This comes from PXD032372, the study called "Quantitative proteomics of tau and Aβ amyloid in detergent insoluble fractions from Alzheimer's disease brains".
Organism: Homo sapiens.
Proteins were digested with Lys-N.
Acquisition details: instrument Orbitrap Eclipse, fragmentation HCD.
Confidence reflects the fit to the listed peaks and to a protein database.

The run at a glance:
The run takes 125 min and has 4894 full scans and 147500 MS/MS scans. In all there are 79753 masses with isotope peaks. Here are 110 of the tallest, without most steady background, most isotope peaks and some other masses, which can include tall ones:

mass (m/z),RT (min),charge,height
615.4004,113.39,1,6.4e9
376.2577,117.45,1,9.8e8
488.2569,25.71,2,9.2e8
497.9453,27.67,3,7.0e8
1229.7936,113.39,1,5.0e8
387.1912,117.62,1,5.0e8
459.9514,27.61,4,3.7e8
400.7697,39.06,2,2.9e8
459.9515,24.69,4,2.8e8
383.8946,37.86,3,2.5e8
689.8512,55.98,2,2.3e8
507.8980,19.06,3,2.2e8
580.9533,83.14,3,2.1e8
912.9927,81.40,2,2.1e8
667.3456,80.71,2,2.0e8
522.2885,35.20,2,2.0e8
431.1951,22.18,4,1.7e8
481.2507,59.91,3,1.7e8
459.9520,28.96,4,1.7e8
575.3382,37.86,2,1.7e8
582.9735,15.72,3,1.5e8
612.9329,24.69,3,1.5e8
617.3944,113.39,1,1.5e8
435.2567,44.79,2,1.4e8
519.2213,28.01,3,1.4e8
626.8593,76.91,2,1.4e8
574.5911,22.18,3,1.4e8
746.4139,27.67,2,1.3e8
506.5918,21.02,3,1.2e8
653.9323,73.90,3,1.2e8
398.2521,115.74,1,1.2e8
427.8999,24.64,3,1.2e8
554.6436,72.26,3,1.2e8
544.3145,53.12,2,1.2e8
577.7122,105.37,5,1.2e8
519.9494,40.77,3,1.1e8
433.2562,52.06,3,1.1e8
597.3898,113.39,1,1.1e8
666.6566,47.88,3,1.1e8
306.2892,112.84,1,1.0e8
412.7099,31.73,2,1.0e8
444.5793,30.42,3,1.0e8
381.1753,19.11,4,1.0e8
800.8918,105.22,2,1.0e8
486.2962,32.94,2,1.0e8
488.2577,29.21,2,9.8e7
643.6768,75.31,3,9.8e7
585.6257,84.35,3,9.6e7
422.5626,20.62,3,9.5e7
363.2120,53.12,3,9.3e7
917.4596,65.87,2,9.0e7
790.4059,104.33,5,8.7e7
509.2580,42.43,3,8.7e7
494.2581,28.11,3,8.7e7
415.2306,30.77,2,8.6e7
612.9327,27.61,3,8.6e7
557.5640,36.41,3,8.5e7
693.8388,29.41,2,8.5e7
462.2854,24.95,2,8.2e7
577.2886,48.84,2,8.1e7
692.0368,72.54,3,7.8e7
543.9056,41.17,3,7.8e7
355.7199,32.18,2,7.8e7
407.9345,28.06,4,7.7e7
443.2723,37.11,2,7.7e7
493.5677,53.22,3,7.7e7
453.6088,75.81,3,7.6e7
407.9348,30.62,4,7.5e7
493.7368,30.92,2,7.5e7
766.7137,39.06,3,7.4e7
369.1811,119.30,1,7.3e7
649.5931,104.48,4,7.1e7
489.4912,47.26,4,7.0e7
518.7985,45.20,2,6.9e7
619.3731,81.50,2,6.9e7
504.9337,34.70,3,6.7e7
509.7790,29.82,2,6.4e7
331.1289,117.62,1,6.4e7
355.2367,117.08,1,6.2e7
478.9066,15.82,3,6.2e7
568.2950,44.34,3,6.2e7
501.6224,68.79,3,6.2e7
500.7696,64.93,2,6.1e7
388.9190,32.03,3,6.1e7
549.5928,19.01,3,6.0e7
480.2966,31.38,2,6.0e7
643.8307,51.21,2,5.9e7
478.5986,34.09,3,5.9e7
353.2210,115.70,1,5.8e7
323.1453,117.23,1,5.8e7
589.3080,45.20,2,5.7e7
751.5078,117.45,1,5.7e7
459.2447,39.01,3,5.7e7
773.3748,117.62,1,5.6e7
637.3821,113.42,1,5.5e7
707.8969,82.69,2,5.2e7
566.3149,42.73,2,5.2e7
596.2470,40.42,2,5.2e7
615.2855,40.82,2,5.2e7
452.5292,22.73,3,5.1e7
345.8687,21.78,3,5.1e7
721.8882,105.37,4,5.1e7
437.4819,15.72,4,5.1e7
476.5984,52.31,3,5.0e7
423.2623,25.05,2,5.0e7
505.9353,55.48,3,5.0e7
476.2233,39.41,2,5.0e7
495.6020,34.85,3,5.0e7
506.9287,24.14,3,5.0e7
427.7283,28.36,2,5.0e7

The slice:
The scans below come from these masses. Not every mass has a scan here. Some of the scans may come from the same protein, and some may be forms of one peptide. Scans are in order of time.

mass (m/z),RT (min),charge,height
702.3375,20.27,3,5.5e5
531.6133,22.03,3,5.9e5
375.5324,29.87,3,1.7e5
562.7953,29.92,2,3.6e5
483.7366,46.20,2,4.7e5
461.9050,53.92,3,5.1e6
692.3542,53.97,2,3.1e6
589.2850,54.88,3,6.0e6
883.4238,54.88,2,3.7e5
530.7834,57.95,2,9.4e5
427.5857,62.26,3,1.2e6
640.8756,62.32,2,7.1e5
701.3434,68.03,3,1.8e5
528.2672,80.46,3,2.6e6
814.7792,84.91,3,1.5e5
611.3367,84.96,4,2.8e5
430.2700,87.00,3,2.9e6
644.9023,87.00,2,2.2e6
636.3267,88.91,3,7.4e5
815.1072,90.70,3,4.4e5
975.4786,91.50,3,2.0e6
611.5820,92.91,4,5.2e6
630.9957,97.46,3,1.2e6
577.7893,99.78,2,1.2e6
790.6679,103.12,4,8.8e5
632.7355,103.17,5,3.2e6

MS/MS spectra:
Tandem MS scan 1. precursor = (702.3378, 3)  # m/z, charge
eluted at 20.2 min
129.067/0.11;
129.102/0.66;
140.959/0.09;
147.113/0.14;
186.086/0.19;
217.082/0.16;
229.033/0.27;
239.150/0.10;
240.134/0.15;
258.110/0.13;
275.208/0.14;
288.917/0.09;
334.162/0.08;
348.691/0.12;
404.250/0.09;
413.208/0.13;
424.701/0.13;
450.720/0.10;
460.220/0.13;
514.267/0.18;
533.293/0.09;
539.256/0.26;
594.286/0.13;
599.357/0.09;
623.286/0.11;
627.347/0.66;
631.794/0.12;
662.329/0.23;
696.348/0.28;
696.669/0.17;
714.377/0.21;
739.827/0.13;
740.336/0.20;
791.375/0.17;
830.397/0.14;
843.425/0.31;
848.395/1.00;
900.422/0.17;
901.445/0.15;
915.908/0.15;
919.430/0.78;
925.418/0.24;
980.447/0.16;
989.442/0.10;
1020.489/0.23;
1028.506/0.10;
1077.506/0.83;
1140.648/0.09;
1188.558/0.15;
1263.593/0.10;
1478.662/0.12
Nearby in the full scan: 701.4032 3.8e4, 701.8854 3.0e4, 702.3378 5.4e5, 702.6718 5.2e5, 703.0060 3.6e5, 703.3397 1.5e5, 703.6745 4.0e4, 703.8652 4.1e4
Hits: {"KQEAGISEGQGTAGEEEEKK": "99%"}
Protein: Density-regulated protein (DENR, O43583)
Peak labels:
mz,ion
147.11,y1
275.21,y2
404.25,y3
533.29,y4
662.33,y5
791.38,y6
848.40,y7
424.70,y7^2
919.43,y8
460.22,y8^2
1020.49,y9
1077.51,y10
539.26,y10^2
631.79,y12^2
1478.66,y14
739.83,y14^2
514.27,b5
627.35,b6
714.38,b7
843.43,b8
450.72,b9^2
1028.51,b10
915.91,b18^2
129.10,y1-H2O
830.40,y7-H2O
1188.56,y11-NH3
594.29,y11-H2O^2
623.29,y12-NH3^2
980.45,y19-NH3^2
239.15,b2-H2O
240.13,b2-NH3
348.69,b7-H2O^2
413.21,b8-H2O^2
696.35,p-H2O^3
696.67,p-NH3^3
129.07,internal AG
186.09,internal GQ
217.08,internal SE
258.11,internal QE

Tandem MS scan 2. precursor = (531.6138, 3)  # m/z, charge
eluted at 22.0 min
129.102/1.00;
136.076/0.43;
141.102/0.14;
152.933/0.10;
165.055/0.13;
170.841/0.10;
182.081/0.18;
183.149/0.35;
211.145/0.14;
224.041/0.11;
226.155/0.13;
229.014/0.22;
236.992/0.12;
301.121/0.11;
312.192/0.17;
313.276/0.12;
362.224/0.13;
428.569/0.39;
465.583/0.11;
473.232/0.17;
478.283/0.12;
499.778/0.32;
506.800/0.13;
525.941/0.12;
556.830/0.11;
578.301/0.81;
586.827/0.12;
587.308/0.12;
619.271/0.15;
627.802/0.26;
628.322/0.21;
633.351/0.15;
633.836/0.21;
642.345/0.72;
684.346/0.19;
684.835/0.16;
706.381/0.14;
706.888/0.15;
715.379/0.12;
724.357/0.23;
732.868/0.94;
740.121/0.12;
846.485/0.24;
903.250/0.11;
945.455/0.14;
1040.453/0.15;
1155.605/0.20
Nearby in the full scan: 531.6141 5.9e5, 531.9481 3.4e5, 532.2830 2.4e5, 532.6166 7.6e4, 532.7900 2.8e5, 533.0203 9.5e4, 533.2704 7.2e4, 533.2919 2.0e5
Hits: {"KPITIGRHAHGDQY": "90%"}
Protein: Isocitrate dehydrogenase [NADP], mitochondrial (IDH2, P48735)
Peak labels:
mz,ion
182.08,y1
1040.45,y9
627.80,y11^2
684.35,y12^2
732.87,y13^2
226.16,b2
642.35,b12^2
706.38,b13^2
301.12,y5-H2O^2
724.36,y13-NH3^2
633.35,b12-H2O^2
633.84,b12-NH3^2
525.94,p-NH3^3
312.19,internal PIT
136.08,immonium Y
706.89,b13^2 isotope

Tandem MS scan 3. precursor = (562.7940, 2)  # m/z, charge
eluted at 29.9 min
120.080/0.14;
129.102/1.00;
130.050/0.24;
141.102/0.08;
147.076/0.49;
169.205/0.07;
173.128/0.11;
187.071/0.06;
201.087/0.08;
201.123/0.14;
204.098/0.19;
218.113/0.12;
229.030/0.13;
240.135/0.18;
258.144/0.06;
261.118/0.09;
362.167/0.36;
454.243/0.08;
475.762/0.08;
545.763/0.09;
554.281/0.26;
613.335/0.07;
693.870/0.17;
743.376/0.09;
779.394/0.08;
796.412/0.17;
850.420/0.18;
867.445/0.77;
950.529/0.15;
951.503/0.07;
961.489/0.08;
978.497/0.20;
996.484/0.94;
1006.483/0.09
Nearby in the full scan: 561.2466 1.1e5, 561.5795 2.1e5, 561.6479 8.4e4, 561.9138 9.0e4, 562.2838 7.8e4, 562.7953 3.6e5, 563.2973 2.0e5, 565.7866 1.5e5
Hits: {"KEAQRFFAQ": "99%"}
Protein: Density-regulated protein (DENR, O43583)
Peak labels:
mz,ion
147.08,y1
218.11,y2
796.41,y6
867.45,y7
996.48,y8
258.14,b2
613.34,b5
454.24,b7^2
130.05,y1-NH3
201.09,y2-NH3
850.42,y7-NH3
240.14,b2-H2O
743.38,b6-NH3
961.49,b8-NH3
554.28,p-NH3^2
120.08,immonium F

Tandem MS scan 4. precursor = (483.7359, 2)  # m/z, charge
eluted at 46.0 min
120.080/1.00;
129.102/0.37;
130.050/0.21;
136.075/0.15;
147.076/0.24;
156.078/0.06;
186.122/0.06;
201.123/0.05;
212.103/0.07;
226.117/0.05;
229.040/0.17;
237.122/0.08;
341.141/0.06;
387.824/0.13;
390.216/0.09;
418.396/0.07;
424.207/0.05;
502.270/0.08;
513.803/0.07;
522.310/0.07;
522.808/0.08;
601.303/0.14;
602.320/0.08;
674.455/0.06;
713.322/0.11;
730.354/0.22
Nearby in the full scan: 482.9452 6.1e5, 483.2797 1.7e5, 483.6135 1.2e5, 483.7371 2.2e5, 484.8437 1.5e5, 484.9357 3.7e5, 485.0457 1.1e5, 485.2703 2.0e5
Hits: {"KNFPNEFA": "75%"}
Protein: Density-regulated protein (DENR, O43583), if the peptide is right
Peak labels:
mz,ion
237.12,y2
390.22,b3
601.30,b5
730.35,b6
226.12,b2-NH3
713.32,b6-NH3
212.10,internal PN
120.08,immonium F

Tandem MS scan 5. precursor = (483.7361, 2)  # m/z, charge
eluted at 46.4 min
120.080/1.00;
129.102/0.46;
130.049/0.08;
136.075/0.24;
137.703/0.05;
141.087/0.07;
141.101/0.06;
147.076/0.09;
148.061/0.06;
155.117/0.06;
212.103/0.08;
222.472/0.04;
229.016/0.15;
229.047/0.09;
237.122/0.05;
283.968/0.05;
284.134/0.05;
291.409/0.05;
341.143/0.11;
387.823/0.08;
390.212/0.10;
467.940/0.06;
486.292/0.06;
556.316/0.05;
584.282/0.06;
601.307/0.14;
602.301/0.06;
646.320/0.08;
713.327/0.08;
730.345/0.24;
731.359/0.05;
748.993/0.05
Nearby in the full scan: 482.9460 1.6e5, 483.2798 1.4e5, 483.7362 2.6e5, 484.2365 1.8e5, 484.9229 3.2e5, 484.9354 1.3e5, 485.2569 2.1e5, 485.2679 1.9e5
Hits: {"KNFPNEFA": "70%"}
Protein: Density-regulated protein (DENR, O43583), if the peptide is right
Peak labels:
mz,ion
237.12,y2
390.21,b3
601.31,b5
730.35,b6
584.28,b5-NH3
713.33,b6-NH3
212.10,internal PN
341.14,internal PNE
120.08,immonium F

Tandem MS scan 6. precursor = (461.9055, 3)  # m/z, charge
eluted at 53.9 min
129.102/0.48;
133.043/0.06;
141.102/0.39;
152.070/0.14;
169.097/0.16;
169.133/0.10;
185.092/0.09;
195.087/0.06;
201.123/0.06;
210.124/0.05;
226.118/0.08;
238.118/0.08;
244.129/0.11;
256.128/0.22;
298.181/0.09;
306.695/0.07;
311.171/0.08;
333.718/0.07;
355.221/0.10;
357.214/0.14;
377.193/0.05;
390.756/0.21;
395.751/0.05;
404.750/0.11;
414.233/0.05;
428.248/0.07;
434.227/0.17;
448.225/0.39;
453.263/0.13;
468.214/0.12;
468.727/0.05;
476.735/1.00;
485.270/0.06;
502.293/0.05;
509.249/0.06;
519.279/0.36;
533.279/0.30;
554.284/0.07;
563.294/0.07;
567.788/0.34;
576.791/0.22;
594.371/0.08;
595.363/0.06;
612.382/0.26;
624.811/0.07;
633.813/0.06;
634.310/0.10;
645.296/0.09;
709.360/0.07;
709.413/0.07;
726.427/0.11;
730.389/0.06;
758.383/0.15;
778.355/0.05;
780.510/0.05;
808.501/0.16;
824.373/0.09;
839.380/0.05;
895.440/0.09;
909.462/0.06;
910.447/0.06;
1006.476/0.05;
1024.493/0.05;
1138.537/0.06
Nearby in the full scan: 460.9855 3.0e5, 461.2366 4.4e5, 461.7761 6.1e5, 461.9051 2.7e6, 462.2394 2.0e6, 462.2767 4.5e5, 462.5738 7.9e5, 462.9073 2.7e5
Hits: {"KDLAGC(+57.02)IHGLSNV": "99%"}
Protein: Isocitrate dehydrogenase [NADP], mitochondrial (IDH2, P48735)
Peak labels:
mz,ion
244.13,b2
357.21,b3
428.25,b4
485.27,b5
645.30,b6
758.38,b7
895.44,b8
448.23,b8^2
476.74,b9^2
533.28,b10^2
576.79,b11^2
633.81,b12^2
414.23,y4-H2O
226.12,b2-H2O
567.79,b11-H2O^2
624.81,b12-H2O^2
730.39,a7
133.04,immonium C(cam)

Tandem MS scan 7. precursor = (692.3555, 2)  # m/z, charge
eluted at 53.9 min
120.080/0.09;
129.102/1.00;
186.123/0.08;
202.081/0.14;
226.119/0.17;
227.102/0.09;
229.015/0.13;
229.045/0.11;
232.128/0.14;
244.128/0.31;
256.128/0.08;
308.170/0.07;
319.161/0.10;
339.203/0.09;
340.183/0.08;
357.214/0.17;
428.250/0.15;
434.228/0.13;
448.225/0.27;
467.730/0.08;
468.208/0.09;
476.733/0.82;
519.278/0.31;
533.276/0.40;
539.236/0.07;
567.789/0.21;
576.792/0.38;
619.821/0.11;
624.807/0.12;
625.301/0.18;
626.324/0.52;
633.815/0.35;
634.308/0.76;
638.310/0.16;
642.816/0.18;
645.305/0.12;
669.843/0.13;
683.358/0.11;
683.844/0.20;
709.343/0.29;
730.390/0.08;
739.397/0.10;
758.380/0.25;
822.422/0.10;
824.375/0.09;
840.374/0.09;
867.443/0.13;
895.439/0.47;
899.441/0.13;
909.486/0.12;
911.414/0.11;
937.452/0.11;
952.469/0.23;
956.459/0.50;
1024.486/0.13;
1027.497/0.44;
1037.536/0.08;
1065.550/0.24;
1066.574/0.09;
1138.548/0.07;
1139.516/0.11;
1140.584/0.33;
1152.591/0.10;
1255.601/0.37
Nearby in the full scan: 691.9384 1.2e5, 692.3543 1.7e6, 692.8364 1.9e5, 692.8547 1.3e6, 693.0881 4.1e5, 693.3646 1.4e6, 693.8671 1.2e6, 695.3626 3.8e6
The same neutral mass as scan 6, at another charge and at about the same time. Shared peaks include that scan's b6, b7, b8, b8^2, b9^2, b10^2, b11^2 and b12^2.
Hits: {"KDLAGC(+57.02)IHGLSNV": "99%"}
Protein: Isocitrate dehydrogenase [NADP], mitochondrial (IDH2, P48735)
Peak labels:
mz,ion
232.13,y2
319.16,y3
626.32,y6
739.40,y7
899.44,y8
956.46,y9
1027.50,y10
1140.58,y11
1255.60,y12
244.13,b2
357.21,b3
428.25,b4
645.31,b6
758.38,b7
895.44,b8
448.23,b8^2
952.47,b9
476.73,b9^2
1065.55,b10
533.28,b10^2
1152.59,b11
576.79,b11^2
633.82,b12^2
226.12,b2-H2O
227.10,b2-NH3
339.20,b3-H2O
340.18,b3-NH3
467.73,b9-H2O^2
567.79,b11-H2O^2
624.81,b12-H2O^2
625.30,b12-NH3^2
730.39,a7
867.44,a8
683.36,p-H2O^2
683.84,p-NH3^2
202.08,internal SN
308.17,internal IHG

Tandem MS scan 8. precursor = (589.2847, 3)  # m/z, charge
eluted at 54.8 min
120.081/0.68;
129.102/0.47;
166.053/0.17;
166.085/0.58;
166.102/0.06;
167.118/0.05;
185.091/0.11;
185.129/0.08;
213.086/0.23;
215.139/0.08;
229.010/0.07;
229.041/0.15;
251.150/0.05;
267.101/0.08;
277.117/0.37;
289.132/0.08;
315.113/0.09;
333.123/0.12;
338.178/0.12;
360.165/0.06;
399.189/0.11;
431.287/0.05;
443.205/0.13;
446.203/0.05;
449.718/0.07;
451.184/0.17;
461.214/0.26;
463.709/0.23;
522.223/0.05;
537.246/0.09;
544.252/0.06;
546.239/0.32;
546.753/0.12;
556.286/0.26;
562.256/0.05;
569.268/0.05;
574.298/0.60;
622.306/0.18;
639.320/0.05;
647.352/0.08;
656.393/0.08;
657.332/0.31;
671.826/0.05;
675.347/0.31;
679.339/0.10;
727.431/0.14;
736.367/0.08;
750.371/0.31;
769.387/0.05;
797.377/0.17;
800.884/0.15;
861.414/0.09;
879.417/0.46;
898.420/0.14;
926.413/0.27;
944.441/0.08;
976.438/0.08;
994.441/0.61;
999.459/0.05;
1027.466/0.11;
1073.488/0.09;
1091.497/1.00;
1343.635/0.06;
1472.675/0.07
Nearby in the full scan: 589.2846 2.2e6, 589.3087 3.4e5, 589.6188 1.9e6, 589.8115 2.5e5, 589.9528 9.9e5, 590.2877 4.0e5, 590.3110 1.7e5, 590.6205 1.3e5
Hits: {"KC(+57.02)ATITPDEARVEEF": "99%"}
Protein: Isocitrate dehydrogenase [NADP], mitochondrial (IDH2, P48735)
Peak labels:
mz,ion
166.09,y1
679.34,y5
750.37,y6
879.42,y7
994.44,y8
1091.50,y9
289.13,b2
360.17,b3
461.21,b4
574.30,b5
675.35,b6
338.18,b6^2
544.25,b10^2
622.31,b11^2
736.37,b13^2
800.88,b14^2
277.12,y2-H2O
861.41,y7-H2O
976.44,y8-H2O
1073.49,y9-H2O
537.25,y9-H2O^2
443.21,b4-H2O
556.29,b5-H2O
657.33,b6-H2O
647.35,a6
185.09,internal PD-CO
213.09,internal PD
215.14,internal TI
315.11,internal C(+57.02)AT-H2O
333.12,internal C(+57.02)AT
446.20,internal C(+57.02)ATI
569.27,internal PDEAR
120.08,immonium F
Likely co-fragmented peptide: KEITALAPSTM(+15.99), 2+, precursor 589.31. Ions: y1 166.05, y2 267.10, y4 451.18, y5 522.22, b6 656.39, b7 727.43

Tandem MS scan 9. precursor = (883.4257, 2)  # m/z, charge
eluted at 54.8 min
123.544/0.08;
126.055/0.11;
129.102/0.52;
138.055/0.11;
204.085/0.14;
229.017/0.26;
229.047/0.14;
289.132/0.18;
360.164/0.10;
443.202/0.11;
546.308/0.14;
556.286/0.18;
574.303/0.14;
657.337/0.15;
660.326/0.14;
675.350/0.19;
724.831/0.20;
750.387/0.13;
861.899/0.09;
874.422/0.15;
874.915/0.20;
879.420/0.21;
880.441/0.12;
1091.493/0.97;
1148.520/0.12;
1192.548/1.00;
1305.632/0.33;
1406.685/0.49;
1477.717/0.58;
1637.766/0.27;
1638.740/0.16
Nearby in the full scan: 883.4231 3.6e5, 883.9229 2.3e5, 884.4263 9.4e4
The same neutral mass as scan 8, in a different charge state and at about the same time. Recurring here: scan 8's b2, b3, b5, b6, y6, y7 and y9.
Hits: {"KC(+57.02)ATITPDEARVEEF": "99%"}
Protein: Isocitrate dehydrogenase [NADP], mitochondrial (IDH2, P48735)
Peak labels:
mz,ion
750.39,y6
879.42,y7
1091.49,y9
1192.55,y10
1305.63,y11
1406.69,y12
1477.72,y13
1637.77,y14
289.13,b2
360.16,b3
574.30,b5
675.35,b6
443.20,b4-H2O
556.29,b5-H2O
657.34,b6-H2O
546.31,a5
874.42,p-H2O^2
874.92,p-NH3^2

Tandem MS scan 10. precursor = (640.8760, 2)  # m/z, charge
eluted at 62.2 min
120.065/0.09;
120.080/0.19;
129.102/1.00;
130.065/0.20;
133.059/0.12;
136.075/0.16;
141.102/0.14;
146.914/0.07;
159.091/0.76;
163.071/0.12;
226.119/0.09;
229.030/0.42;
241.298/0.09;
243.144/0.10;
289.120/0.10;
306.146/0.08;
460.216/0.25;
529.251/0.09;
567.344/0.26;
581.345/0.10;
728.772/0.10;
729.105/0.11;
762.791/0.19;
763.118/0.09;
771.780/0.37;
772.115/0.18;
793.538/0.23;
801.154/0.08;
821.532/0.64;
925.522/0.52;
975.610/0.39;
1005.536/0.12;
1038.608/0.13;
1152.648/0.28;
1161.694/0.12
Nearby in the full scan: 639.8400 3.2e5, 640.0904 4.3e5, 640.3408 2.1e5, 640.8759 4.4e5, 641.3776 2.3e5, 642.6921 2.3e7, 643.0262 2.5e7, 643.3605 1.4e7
Hits: {"KNIPRLVPGWT": "99%"}
Protein: Isocitrate dehydrogenase [NADP], mitochondrial (IDH2, P48735)
Peak labels:
mz,ion
120.07,y1
306.15,y2
460.22,y4
925.52,y8
1038.61,y9
1152.65,y10
243.14,b2
821.53,b7
975.61,b9
1161.69,b10
581.35,b10^2
226.12,b2-NH3
793.54,a7
159.09,immonium W

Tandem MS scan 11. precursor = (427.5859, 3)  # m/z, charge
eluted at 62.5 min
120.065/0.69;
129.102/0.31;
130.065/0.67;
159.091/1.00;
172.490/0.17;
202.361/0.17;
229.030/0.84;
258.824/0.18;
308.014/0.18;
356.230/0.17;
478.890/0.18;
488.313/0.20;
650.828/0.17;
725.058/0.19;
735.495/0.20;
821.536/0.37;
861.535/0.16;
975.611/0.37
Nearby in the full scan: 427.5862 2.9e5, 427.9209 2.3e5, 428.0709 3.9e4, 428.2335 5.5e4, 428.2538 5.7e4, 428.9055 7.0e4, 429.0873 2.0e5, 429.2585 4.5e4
The same neutral mass as scan 10, in a different charge state and at about the same time. Recurring here: that scan's b7, b9 and y1.
Hits: {"KNIPRLVPGWT": "90%"}
Protein: Isocitrate dehydrogenase [NADP], mitochondrial (IDH2, P48735)
Peak labels:
mz,ion
120.07,y1
356.23,b3
821.54,b7
975.61,b9
488.31,b9^2
159.09,immonium W

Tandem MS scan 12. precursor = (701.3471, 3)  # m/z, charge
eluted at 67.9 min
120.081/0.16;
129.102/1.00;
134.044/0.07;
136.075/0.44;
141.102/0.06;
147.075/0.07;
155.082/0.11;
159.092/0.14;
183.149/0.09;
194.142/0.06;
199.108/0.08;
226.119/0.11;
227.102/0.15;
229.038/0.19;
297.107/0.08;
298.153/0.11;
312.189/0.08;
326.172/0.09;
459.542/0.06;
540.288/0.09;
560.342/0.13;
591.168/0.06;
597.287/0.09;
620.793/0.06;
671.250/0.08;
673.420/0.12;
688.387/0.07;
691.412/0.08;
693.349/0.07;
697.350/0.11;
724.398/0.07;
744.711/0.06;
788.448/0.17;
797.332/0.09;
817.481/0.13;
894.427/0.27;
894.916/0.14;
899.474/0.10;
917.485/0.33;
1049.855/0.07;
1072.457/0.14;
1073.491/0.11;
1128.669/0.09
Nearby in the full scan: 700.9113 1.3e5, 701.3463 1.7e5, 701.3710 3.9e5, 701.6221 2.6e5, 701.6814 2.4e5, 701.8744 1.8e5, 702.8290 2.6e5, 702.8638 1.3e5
Hits: {"KWPEVDDDSIEDLGEVKK": "90%"}
Protein: Density-regulated protein (DENR, O43583)
Peak labels:
mz,ion
560.34,y5
673.42,y6
788.45,y7
917.49,y8
894.43,y16^2
1072.46,b9
129.10,y1-H2O
899.47,y8-H2O
298.15,b2-NH3
326.17,internal PEV
671.25,internal PEVDDD
159.09,immonium W

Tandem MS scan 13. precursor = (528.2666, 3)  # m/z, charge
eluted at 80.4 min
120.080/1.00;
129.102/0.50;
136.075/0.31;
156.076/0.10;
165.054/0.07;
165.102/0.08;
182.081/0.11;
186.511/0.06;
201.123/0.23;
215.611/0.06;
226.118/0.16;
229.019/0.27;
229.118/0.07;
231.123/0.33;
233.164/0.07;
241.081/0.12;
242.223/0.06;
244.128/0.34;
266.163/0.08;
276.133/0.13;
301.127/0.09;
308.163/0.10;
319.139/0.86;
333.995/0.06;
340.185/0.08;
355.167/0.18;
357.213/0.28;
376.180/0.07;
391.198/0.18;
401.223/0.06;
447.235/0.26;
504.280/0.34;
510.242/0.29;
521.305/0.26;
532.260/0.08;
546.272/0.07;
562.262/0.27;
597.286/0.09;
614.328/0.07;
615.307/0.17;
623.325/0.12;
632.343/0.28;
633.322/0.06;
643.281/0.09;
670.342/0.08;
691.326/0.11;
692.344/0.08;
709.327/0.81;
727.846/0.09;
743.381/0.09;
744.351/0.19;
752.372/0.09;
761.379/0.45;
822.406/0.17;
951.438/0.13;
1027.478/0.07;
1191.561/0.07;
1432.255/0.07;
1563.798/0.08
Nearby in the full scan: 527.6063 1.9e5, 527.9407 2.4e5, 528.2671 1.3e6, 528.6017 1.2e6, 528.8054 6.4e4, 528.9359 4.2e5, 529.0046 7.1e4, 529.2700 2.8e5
Hits: {"KDIFQEIFDKHY": "99%"}
Protein: Isocitrate dehydrogenase [NADP], mitochondrial (IDH2, P48735)
Peak labels:
mz,ion
182.08,y1
319.14,y2
447.24,y3
562.26,y4
709.33,y5
355.17,y5^2
822.41,y6
670.34,y10^2
727.85,y11^2
244.13,b2
357.21,b3
504.28,b4
632.34,b5
761.38,b6
301.13,y2-H2O
215.61,y3-NH3^2
691.33,y5-H2O
226.12,b2-H2O
340.19,b3-NH3
614.33,b5-H2O
615.31,b5-NH3
308.16,b5-NH3^2
743.38,b6-H2O
744.35,b6-NH3
692.34,b11-H2O^2
201.12,internal DI-CO
229.12,internal DI
266.16,internal KH
276.13,internal FQ
391.20,internal FDK
120.08,immonium F
136.08,immonium Y

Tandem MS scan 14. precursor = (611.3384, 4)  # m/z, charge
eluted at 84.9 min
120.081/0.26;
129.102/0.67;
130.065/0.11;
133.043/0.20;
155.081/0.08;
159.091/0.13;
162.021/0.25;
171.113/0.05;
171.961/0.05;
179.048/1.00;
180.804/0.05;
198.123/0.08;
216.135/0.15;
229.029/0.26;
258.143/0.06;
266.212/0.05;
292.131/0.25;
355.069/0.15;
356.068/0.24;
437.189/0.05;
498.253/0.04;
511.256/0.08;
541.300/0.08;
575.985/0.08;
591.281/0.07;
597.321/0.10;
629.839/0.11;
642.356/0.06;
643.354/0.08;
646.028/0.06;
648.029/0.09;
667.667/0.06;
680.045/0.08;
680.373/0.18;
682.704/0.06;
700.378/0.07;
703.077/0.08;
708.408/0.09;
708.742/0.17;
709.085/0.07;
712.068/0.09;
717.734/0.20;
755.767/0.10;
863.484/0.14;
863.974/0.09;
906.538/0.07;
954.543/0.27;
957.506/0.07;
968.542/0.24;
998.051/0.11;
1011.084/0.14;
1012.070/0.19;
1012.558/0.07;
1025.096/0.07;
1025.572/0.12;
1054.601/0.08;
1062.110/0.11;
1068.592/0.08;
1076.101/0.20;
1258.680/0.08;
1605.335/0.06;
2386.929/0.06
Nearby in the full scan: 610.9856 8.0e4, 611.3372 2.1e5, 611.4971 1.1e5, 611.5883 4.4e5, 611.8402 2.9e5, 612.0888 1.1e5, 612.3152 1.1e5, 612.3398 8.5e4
Hits: {"KSPNGTIRNILGGTVFREPIIC(+57.02)": "90%"}
Protein: Isocitrate dehydrogenase [NADP], mitochondrial (IDH2, P48735)
Peak labels:
mz,ion
179.05,y1
292.13,y2
216.14,b2
968.54,b9
541.30,b10^2
680.05,b19^3
1076.10,b20^2
717.73,b20^3
863.97,y15-H2O^2
198.12,b2-H2O
680.37,b7-H2O
258.14,internal GTV
120.08,immonium F
133.04,immonium C(cam)

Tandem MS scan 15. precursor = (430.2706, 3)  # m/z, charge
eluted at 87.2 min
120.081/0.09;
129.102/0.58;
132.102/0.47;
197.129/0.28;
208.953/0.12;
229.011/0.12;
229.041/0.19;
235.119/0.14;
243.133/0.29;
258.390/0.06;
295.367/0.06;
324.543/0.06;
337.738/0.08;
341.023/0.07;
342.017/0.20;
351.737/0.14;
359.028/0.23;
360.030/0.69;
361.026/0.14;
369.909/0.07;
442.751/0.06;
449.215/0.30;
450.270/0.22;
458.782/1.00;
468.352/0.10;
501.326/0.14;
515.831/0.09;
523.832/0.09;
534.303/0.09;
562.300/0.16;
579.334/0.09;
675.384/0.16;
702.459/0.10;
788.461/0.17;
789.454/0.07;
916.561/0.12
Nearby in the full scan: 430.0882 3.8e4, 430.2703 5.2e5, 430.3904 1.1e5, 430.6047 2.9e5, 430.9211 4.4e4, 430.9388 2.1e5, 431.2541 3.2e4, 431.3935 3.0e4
Hits: {"KLILPHVDIQL": "90%"}
Protein: Isocitrate dehydrogenase [NADP], mitochondrial (IDH2, P48735)
Peak labels:
mz,ion
132.10,y1
468.35,b4
702.46,b6
351.74,b6^2
916.56,b8
458.78,b8^2
243.13,y2-NH3
450.27,b8-NH3^2
449.22,internal PHVD
562.30,internal PHVDI

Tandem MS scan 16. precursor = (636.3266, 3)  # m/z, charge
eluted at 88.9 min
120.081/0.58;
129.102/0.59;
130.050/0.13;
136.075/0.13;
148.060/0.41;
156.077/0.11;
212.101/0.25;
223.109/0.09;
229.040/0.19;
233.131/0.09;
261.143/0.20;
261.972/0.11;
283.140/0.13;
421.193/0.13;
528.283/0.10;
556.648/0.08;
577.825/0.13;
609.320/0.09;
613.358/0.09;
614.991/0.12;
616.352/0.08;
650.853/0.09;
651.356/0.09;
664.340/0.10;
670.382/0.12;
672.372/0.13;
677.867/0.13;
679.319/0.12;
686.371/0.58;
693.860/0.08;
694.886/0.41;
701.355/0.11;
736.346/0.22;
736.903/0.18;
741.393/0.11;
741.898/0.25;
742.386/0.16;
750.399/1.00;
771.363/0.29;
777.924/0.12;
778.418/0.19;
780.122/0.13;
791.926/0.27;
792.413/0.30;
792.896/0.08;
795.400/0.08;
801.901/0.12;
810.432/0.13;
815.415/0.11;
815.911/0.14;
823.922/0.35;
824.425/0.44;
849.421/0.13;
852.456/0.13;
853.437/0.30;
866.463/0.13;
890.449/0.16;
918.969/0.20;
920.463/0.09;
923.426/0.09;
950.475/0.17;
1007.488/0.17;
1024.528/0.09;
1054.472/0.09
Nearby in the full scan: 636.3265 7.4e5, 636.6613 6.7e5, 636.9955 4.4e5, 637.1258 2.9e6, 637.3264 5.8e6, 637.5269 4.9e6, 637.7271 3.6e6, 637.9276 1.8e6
Hits: {"KLDGNQDLIRFAQM(+15.99)LE": "90%"}
Protein: Isocitrate dehydrogenase [NADP], mitochondrial (IDH2, P48735)
Peak labels:
mz,ion
148.06,y1
261.14,y2
528.28,b5
771.36,b7
650.85,b11^2
686.37,b12^2
750.40,b13^2
823.92,b14^2
130.05,y1-H2O
677.87,b12-NH3^2
741.39,b13-H2O^2
741.90,b13-NH3^2
815.42,b14-NH3^2
614.99,p-CH4SO^3
120.08,immonium F
651.36,b11^2 isotope
815.91,b14-NH3^2 isotope
824.43,b14^2 isotope

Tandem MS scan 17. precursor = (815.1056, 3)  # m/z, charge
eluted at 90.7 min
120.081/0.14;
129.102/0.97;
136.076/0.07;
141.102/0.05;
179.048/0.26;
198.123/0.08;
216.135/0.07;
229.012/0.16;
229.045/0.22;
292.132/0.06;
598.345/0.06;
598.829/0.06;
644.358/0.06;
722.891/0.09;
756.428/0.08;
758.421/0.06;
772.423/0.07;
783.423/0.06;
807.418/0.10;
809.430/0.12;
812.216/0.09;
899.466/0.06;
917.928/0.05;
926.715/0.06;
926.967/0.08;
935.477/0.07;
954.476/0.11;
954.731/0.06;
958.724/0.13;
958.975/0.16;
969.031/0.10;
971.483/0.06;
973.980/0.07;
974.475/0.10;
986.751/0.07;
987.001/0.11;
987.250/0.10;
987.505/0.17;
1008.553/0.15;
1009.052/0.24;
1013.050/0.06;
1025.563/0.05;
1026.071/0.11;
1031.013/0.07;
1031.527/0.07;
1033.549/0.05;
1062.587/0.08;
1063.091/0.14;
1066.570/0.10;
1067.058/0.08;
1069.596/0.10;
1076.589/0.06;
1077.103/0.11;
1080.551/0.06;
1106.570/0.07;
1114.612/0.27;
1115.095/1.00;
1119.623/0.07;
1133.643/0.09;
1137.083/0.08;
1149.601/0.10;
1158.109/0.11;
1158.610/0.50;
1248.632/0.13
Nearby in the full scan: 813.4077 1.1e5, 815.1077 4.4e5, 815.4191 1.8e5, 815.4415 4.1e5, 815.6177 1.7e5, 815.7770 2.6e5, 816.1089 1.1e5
Against scan 14, this peptide measures about 0.97 Da heavier. Recurring here: scan 14's b2, y1 and y2. Shifted by that mass, divided by the ion's charge: that scan's b20^2 to 1076.59.
Hits: {"KSPN(+0.98)GTIRNILGGTVFREPIIC(+57.02)": "75%", "KSPNGTIRN(+0.98)ILGGTVFREPIIC(+57.02)": "10%"}
Protein: Isocitrate dehydrogenase [NADP], mitochondrial (IDH2, P48735)
Peak labels for the first candidate:
mz,ion
179.05,y1
292.13,y2
1033.55,y8
1248.63,y11
1008.55,y18^2
1114.61,y20^2
1158.11,y21^2
216.14,b2
598.35,b11^2
1076.59,b20^2
1149.60,y21-NH3^2
198.12,b2-H2O
809.43,p-NH3^3
120.08,immonium F
1009.05,y18^2 isotope

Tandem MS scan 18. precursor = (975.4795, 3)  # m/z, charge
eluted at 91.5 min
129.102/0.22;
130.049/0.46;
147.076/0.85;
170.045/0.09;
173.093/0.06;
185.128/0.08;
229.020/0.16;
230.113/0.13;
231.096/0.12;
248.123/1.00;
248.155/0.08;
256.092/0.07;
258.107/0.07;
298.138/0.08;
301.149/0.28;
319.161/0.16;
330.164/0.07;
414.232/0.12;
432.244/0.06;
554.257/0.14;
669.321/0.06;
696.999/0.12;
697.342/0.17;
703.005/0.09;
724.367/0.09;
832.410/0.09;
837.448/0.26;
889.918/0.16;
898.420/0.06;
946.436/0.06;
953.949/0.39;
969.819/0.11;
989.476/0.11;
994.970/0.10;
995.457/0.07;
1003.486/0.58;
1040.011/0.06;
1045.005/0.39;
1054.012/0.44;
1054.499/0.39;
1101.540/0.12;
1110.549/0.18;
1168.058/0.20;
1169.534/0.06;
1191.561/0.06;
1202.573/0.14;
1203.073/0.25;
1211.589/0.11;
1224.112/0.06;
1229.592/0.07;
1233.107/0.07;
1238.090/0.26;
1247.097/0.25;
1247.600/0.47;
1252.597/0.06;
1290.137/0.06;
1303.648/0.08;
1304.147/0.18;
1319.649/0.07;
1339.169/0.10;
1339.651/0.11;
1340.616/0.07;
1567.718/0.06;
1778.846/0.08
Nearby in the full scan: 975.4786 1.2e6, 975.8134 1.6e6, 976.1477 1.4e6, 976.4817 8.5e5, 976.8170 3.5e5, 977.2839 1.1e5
Hits: {"KYFDLGLPNRDQTDDQVTIDSALATQ": "99%"}
Protein: Isocitrate dehydrogenase [NADP], mitochondrial (IDH2, P48735)
Peak labels:
mz,ion
147.08,y1
248.12,y2
319.16,y3
432.24,y4
554.26,b4
724.37,b6
837.45,b7
832.41,b14^2
1778.85,b15
889.92,b15^2
953.95,b16^2
1003.49,b17^2
1054.01,b18^2
1110.55,b19^2
1168.06,b20^2
1211.59,b21^2
1247.10,b22^2
1303.65,b23^2
1339.17,b24^2
130.05,y1-NH3
230.11,y2-H2O
231.10,y2-NH3
301.15,y3-H2O
414.23,y4-H2O
994.97,b17-NH3^2
1045.01,b18-H2O^2
1101.54,b19-H2O^2
1202.57,b21-H2O^2
1203.07,b21-NH3^2
1238.09,b22-H2O^2
969.82,p-NH3^3
173.09,internal AT
185.13,internal AL
330.16,internal TID
1247.60,b22^2 isotope
1304.15,b23^2 isotope

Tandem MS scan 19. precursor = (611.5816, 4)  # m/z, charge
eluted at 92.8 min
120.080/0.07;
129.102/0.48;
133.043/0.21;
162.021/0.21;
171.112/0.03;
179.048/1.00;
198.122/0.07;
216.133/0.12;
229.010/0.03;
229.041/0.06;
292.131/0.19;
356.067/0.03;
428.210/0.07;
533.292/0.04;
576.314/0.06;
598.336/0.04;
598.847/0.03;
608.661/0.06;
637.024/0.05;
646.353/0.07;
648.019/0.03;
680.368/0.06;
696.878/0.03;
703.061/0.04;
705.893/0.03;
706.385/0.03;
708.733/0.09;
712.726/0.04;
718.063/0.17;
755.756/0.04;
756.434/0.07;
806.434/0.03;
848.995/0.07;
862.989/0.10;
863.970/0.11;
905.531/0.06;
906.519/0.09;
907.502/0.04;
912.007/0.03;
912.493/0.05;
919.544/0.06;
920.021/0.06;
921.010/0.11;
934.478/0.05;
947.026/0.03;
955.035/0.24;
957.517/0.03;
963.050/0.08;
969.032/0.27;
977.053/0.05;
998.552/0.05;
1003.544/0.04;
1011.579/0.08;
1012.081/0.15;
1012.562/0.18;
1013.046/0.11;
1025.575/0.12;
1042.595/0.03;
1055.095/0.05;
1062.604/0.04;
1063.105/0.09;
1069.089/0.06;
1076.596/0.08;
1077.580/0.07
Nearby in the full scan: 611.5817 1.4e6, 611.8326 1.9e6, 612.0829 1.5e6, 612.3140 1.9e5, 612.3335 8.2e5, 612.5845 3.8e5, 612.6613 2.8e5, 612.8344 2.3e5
Relative to scan 14, the neutral mass is about 0.97 Da heavier. The peaks in common include that scan's b2, y1 and y2. Moved by the same mass, divided by the ion's charge: scan 14's b19^3 to 680.37, b20^2 to 1076.60, b20^3 to 718.06.
Hits: {"KSPN(+0.98)GTIRNILGGTVFREPIIC(+57.02)": "80%", "KSPNGTIRN(+0.98)ILGGTVFREPIIC(+57.02)": "5%"}
Protein: Isocitrate dehydrogenase [NADP], mitochondrial (IDH2, P48735)
Peak labels for the first candidate:
mz,ion
179.05,y1
292.13,y2
934.48,y7
216.13,b2
428.21,b4
598.34,b11^2
705.89,b14^2
648.02,b18^3
680.37,b19^3
1076.60,b20^2
718.06,b20^3
755.76,b21^3
863.97,y15-H2O^2
921.01,y16-NH3^2
198.12,b2-H2O
646.35,b13-H2O^2
696.88,b14-H2O^2
120.08,immonium F
133.04,immonium C(cam)

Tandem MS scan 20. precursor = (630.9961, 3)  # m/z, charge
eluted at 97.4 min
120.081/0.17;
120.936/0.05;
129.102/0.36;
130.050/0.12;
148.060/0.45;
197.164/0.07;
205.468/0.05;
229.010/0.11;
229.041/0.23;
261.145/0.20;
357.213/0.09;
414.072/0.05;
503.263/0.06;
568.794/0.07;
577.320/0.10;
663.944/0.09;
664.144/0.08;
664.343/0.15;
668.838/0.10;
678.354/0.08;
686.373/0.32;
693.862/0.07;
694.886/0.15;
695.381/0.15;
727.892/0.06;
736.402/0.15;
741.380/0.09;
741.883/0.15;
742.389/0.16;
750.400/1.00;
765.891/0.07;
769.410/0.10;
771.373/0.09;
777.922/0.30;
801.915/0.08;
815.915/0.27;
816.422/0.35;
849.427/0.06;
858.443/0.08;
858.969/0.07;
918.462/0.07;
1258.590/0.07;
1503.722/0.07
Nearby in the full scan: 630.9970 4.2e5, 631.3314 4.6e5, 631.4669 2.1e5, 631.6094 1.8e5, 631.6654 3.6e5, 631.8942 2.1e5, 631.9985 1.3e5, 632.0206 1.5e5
Compared with scan 16, this peptide measures about 15.99 Da lighter. Shared peaks include scan 16's b7, b12^2, b13^2, y1 and y2. Shifted by that mass, divided by the ion's charge: scan 16's b14^2 to 815.92.
Hits: {"KLDGNQDLIRFAQMLE": "90%"}
Protein: Isocitrate dehydrogenase [NADP], mitochondrial (IDH2, P48735)
Peak labels:
mz,ion
148.06,y1
261.15,y2
357.21,b3
771.37,b7
577.32,b10^2
686.37,b12^2
750.40,b13^2
815.92,b14^2
130.05,y1-H2O
741.88,b13-NH3^2
120.08,immonium F
742.39,b13-NH3^2 isotope
816.42,b14^2 isotope

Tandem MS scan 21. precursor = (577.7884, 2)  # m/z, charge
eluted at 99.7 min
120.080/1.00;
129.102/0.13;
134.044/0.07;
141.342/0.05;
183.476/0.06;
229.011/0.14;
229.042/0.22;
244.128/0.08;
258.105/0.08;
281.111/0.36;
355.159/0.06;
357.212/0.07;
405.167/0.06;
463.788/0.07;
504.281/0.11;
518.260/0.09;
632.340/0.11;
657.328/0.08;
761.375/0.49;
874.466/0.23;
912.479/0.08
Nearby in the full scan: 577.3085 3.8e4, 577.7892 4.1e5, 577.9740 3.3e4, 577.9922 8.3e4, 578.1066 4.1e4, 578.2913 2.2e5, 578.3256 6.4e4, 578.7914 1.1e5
Relative to scan 13, the neutral mass is about 428.22 Da lighter. Recurring here: scan 13's b2, b3, b4, b5 and b6. Shifted by that mass: that scan's y4 to 134.04 (y1 here), y5 to 281.11 (y2 here).
Hits: {"KDIFQEIFD": "99%"}
Protein: Isocitrate dehydrogenase [NADP], mitochondrial (IDH2, P48735)
Peak labels:
mz,ion
134.04,y1
281.11,y2
244.13,b2
357.21,b3
504.28,b4
632.34,b5
761.38,b6
874.47,b7
518.26,internal IFQE
120.08,immonium F

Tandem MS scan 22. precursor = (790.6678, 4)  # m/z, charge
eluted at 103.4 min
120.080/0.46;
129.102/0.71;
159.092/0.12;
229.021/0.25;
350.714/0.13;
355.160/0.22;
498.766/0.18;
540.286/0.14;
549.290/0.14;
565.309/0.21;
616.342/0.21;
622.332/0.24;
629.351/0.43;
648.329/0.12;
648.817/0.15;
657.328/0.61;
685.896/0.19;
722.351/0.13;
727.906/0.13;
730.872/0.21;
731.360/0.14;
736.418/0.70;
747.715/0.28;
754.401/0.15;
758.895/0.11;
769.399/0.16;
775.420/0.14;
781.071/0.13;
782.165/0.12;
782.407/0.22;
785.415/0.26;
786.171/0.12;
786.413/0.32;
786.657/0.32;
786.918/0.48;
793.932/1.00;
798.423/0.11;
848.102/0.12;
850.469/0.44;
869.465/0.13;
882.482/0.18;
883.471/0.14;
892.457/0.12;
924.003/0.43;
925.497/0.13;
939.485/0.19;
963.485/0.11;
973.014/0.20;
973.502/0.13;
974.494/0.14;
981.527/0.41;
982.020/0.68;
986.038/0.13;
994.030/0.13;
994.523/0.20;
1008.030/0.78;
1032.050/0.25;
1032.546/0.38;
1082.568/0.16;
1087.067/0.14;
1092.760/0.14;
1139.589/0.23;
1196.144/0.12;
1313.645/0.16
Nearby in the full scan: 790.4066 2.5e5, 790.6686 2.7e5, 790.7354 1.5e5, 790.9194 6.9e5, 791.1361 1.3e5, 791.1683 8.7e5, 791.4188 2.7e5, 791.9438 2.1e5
Hits: {"KLNEHFLNTTDFLDTIKSNLDRALGRQ": "99%"}
Protein: Isocitrate dehydrogenase [NADP], mitochondrial (IDH2, P48735)
Peak labels:
mz,ion
350.71,y6^2
565.31,y10^2
629.35,y11^2
685.90,y12^2
736.42,y13^2
793.93,y14^2
850.47,y15^2
924.00,y16^2
616.34,y16^3
981.53,y17^2
1032.05,y18^2
1082.57,y19^2
1139.59,y20^2
1196.14,y21^2
892.46,y23^3
973.50,y25^3
622.33,b5
769.40,b6
882.48,b7
498.77,b8^2
549.29,b9^2
1313.65,b11
657.33,b11^2
782.41,b20^3
798.42,y7-NH3
727.91,y13-NH3^2
785.42,y14-NH3^2
973.01,y17-NH3^2
540.29,b9-H2O^2
648.33,b11-H2O^2
648.82,b11-NH3^2
722.35,b12-NH3^2
786.17,p-H2O^4
786.41,p-NH3^4
120.08,immonium F
786.66,p-NH3^4 isotope
982.02,y17^2 isotope
1032.55,y18^2 isotope

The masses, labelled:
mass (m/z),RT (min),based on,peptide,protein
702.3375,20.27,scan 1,KQEAGISEGQGTAGEEEEKK,DENR
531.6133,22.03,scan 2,KPITIGRHAHGDQY,IDH2
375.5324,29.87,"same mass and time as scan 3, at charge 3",KEAQRFFAQ,DENR
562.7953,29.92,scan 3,KEAQRFFAQ,DENR
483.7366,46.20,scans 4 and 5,KNFPNEFA (uncertain),"DENR, if the peptide is right"
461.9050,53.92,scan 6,KDLAGC(+57.02)IHGLSNV,IDH2
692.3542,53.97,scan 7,KDLAGC(+57.02)IHGLSNV,IDH2
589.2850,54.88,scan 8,KC(+57.02)ATITPDEARVEEF,IDH2
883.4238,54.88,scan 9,KC(+57.02)ATITPDEARVEEF,IDH2
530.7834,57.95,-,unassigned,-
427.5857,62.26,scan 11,KNIPRLVPGWT,IDH2
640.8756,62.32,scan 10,KNIPRLVPGWT,IDH2
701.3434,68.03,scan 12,KWPEVDDDSIEDLGEVKK,DENR
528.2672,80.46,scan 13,KDIFQEIFDKHY,IDH2
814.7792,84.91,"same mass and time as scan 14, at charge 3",KSPNGTIRNILGGTVFREPIIC(+57.02),IDH2
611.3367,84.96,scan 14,KSPNGTIRNILGGTVFREPIIC(+57.02),IDH2
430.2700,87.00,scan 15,KLILPHVDIQL,IDH2
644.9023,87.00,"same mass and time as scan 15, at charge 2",KLILPHVDIQL,IDH2
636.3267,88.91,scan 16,KLDGNQDLIRFAQM(+15.99)LE,IDH2
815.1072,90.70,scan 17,KSPN(+0.98)GTIRNILGGTVFREPIIC(+57.02) (site uncertain),IDH2
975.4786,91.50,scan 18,KYFDLGLPNRDQTDDQVTIDSALATQ,IDH2
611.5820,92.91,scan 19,KSPN(+0.98)GTIRNILGGTVFREPIIC(+57.02) (site uncertain),IDH2
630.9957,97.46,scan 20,KLDGNQDLIRFAQMLE,IDH2
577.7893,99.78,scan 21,KDIFQEIFD,IDH2
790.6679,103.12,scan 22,KLNEHFLNTTDFLDTIKSNLDRALGRQ,IDH2
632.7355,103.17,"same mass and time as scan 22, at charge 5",KLNEHFLNTTDFLDTIKSNLDRALGRQ,IDH2

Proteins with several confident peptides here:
- Scans 1, 3 and 12: 3 peptides of Density-regulated protein (DENR, O43583). These scans cover residues 75-94, 142-150 and 181-198 of its 198 residues. Scans 4 and 5 may belong here too.
- Scans 2, 6, 7, 8, 9, 10, 11, 13, 14, 15, 16, 17, 18, 19, 20, 21 and 22: 11 peptides of Isocitrate dehydrogenase [NADP], mitochondrial (IDH2, P48735). These scans cover residues 69-105, 112-126, 133-179, 263-274, 384-399 and 413-452 of its 452 residues.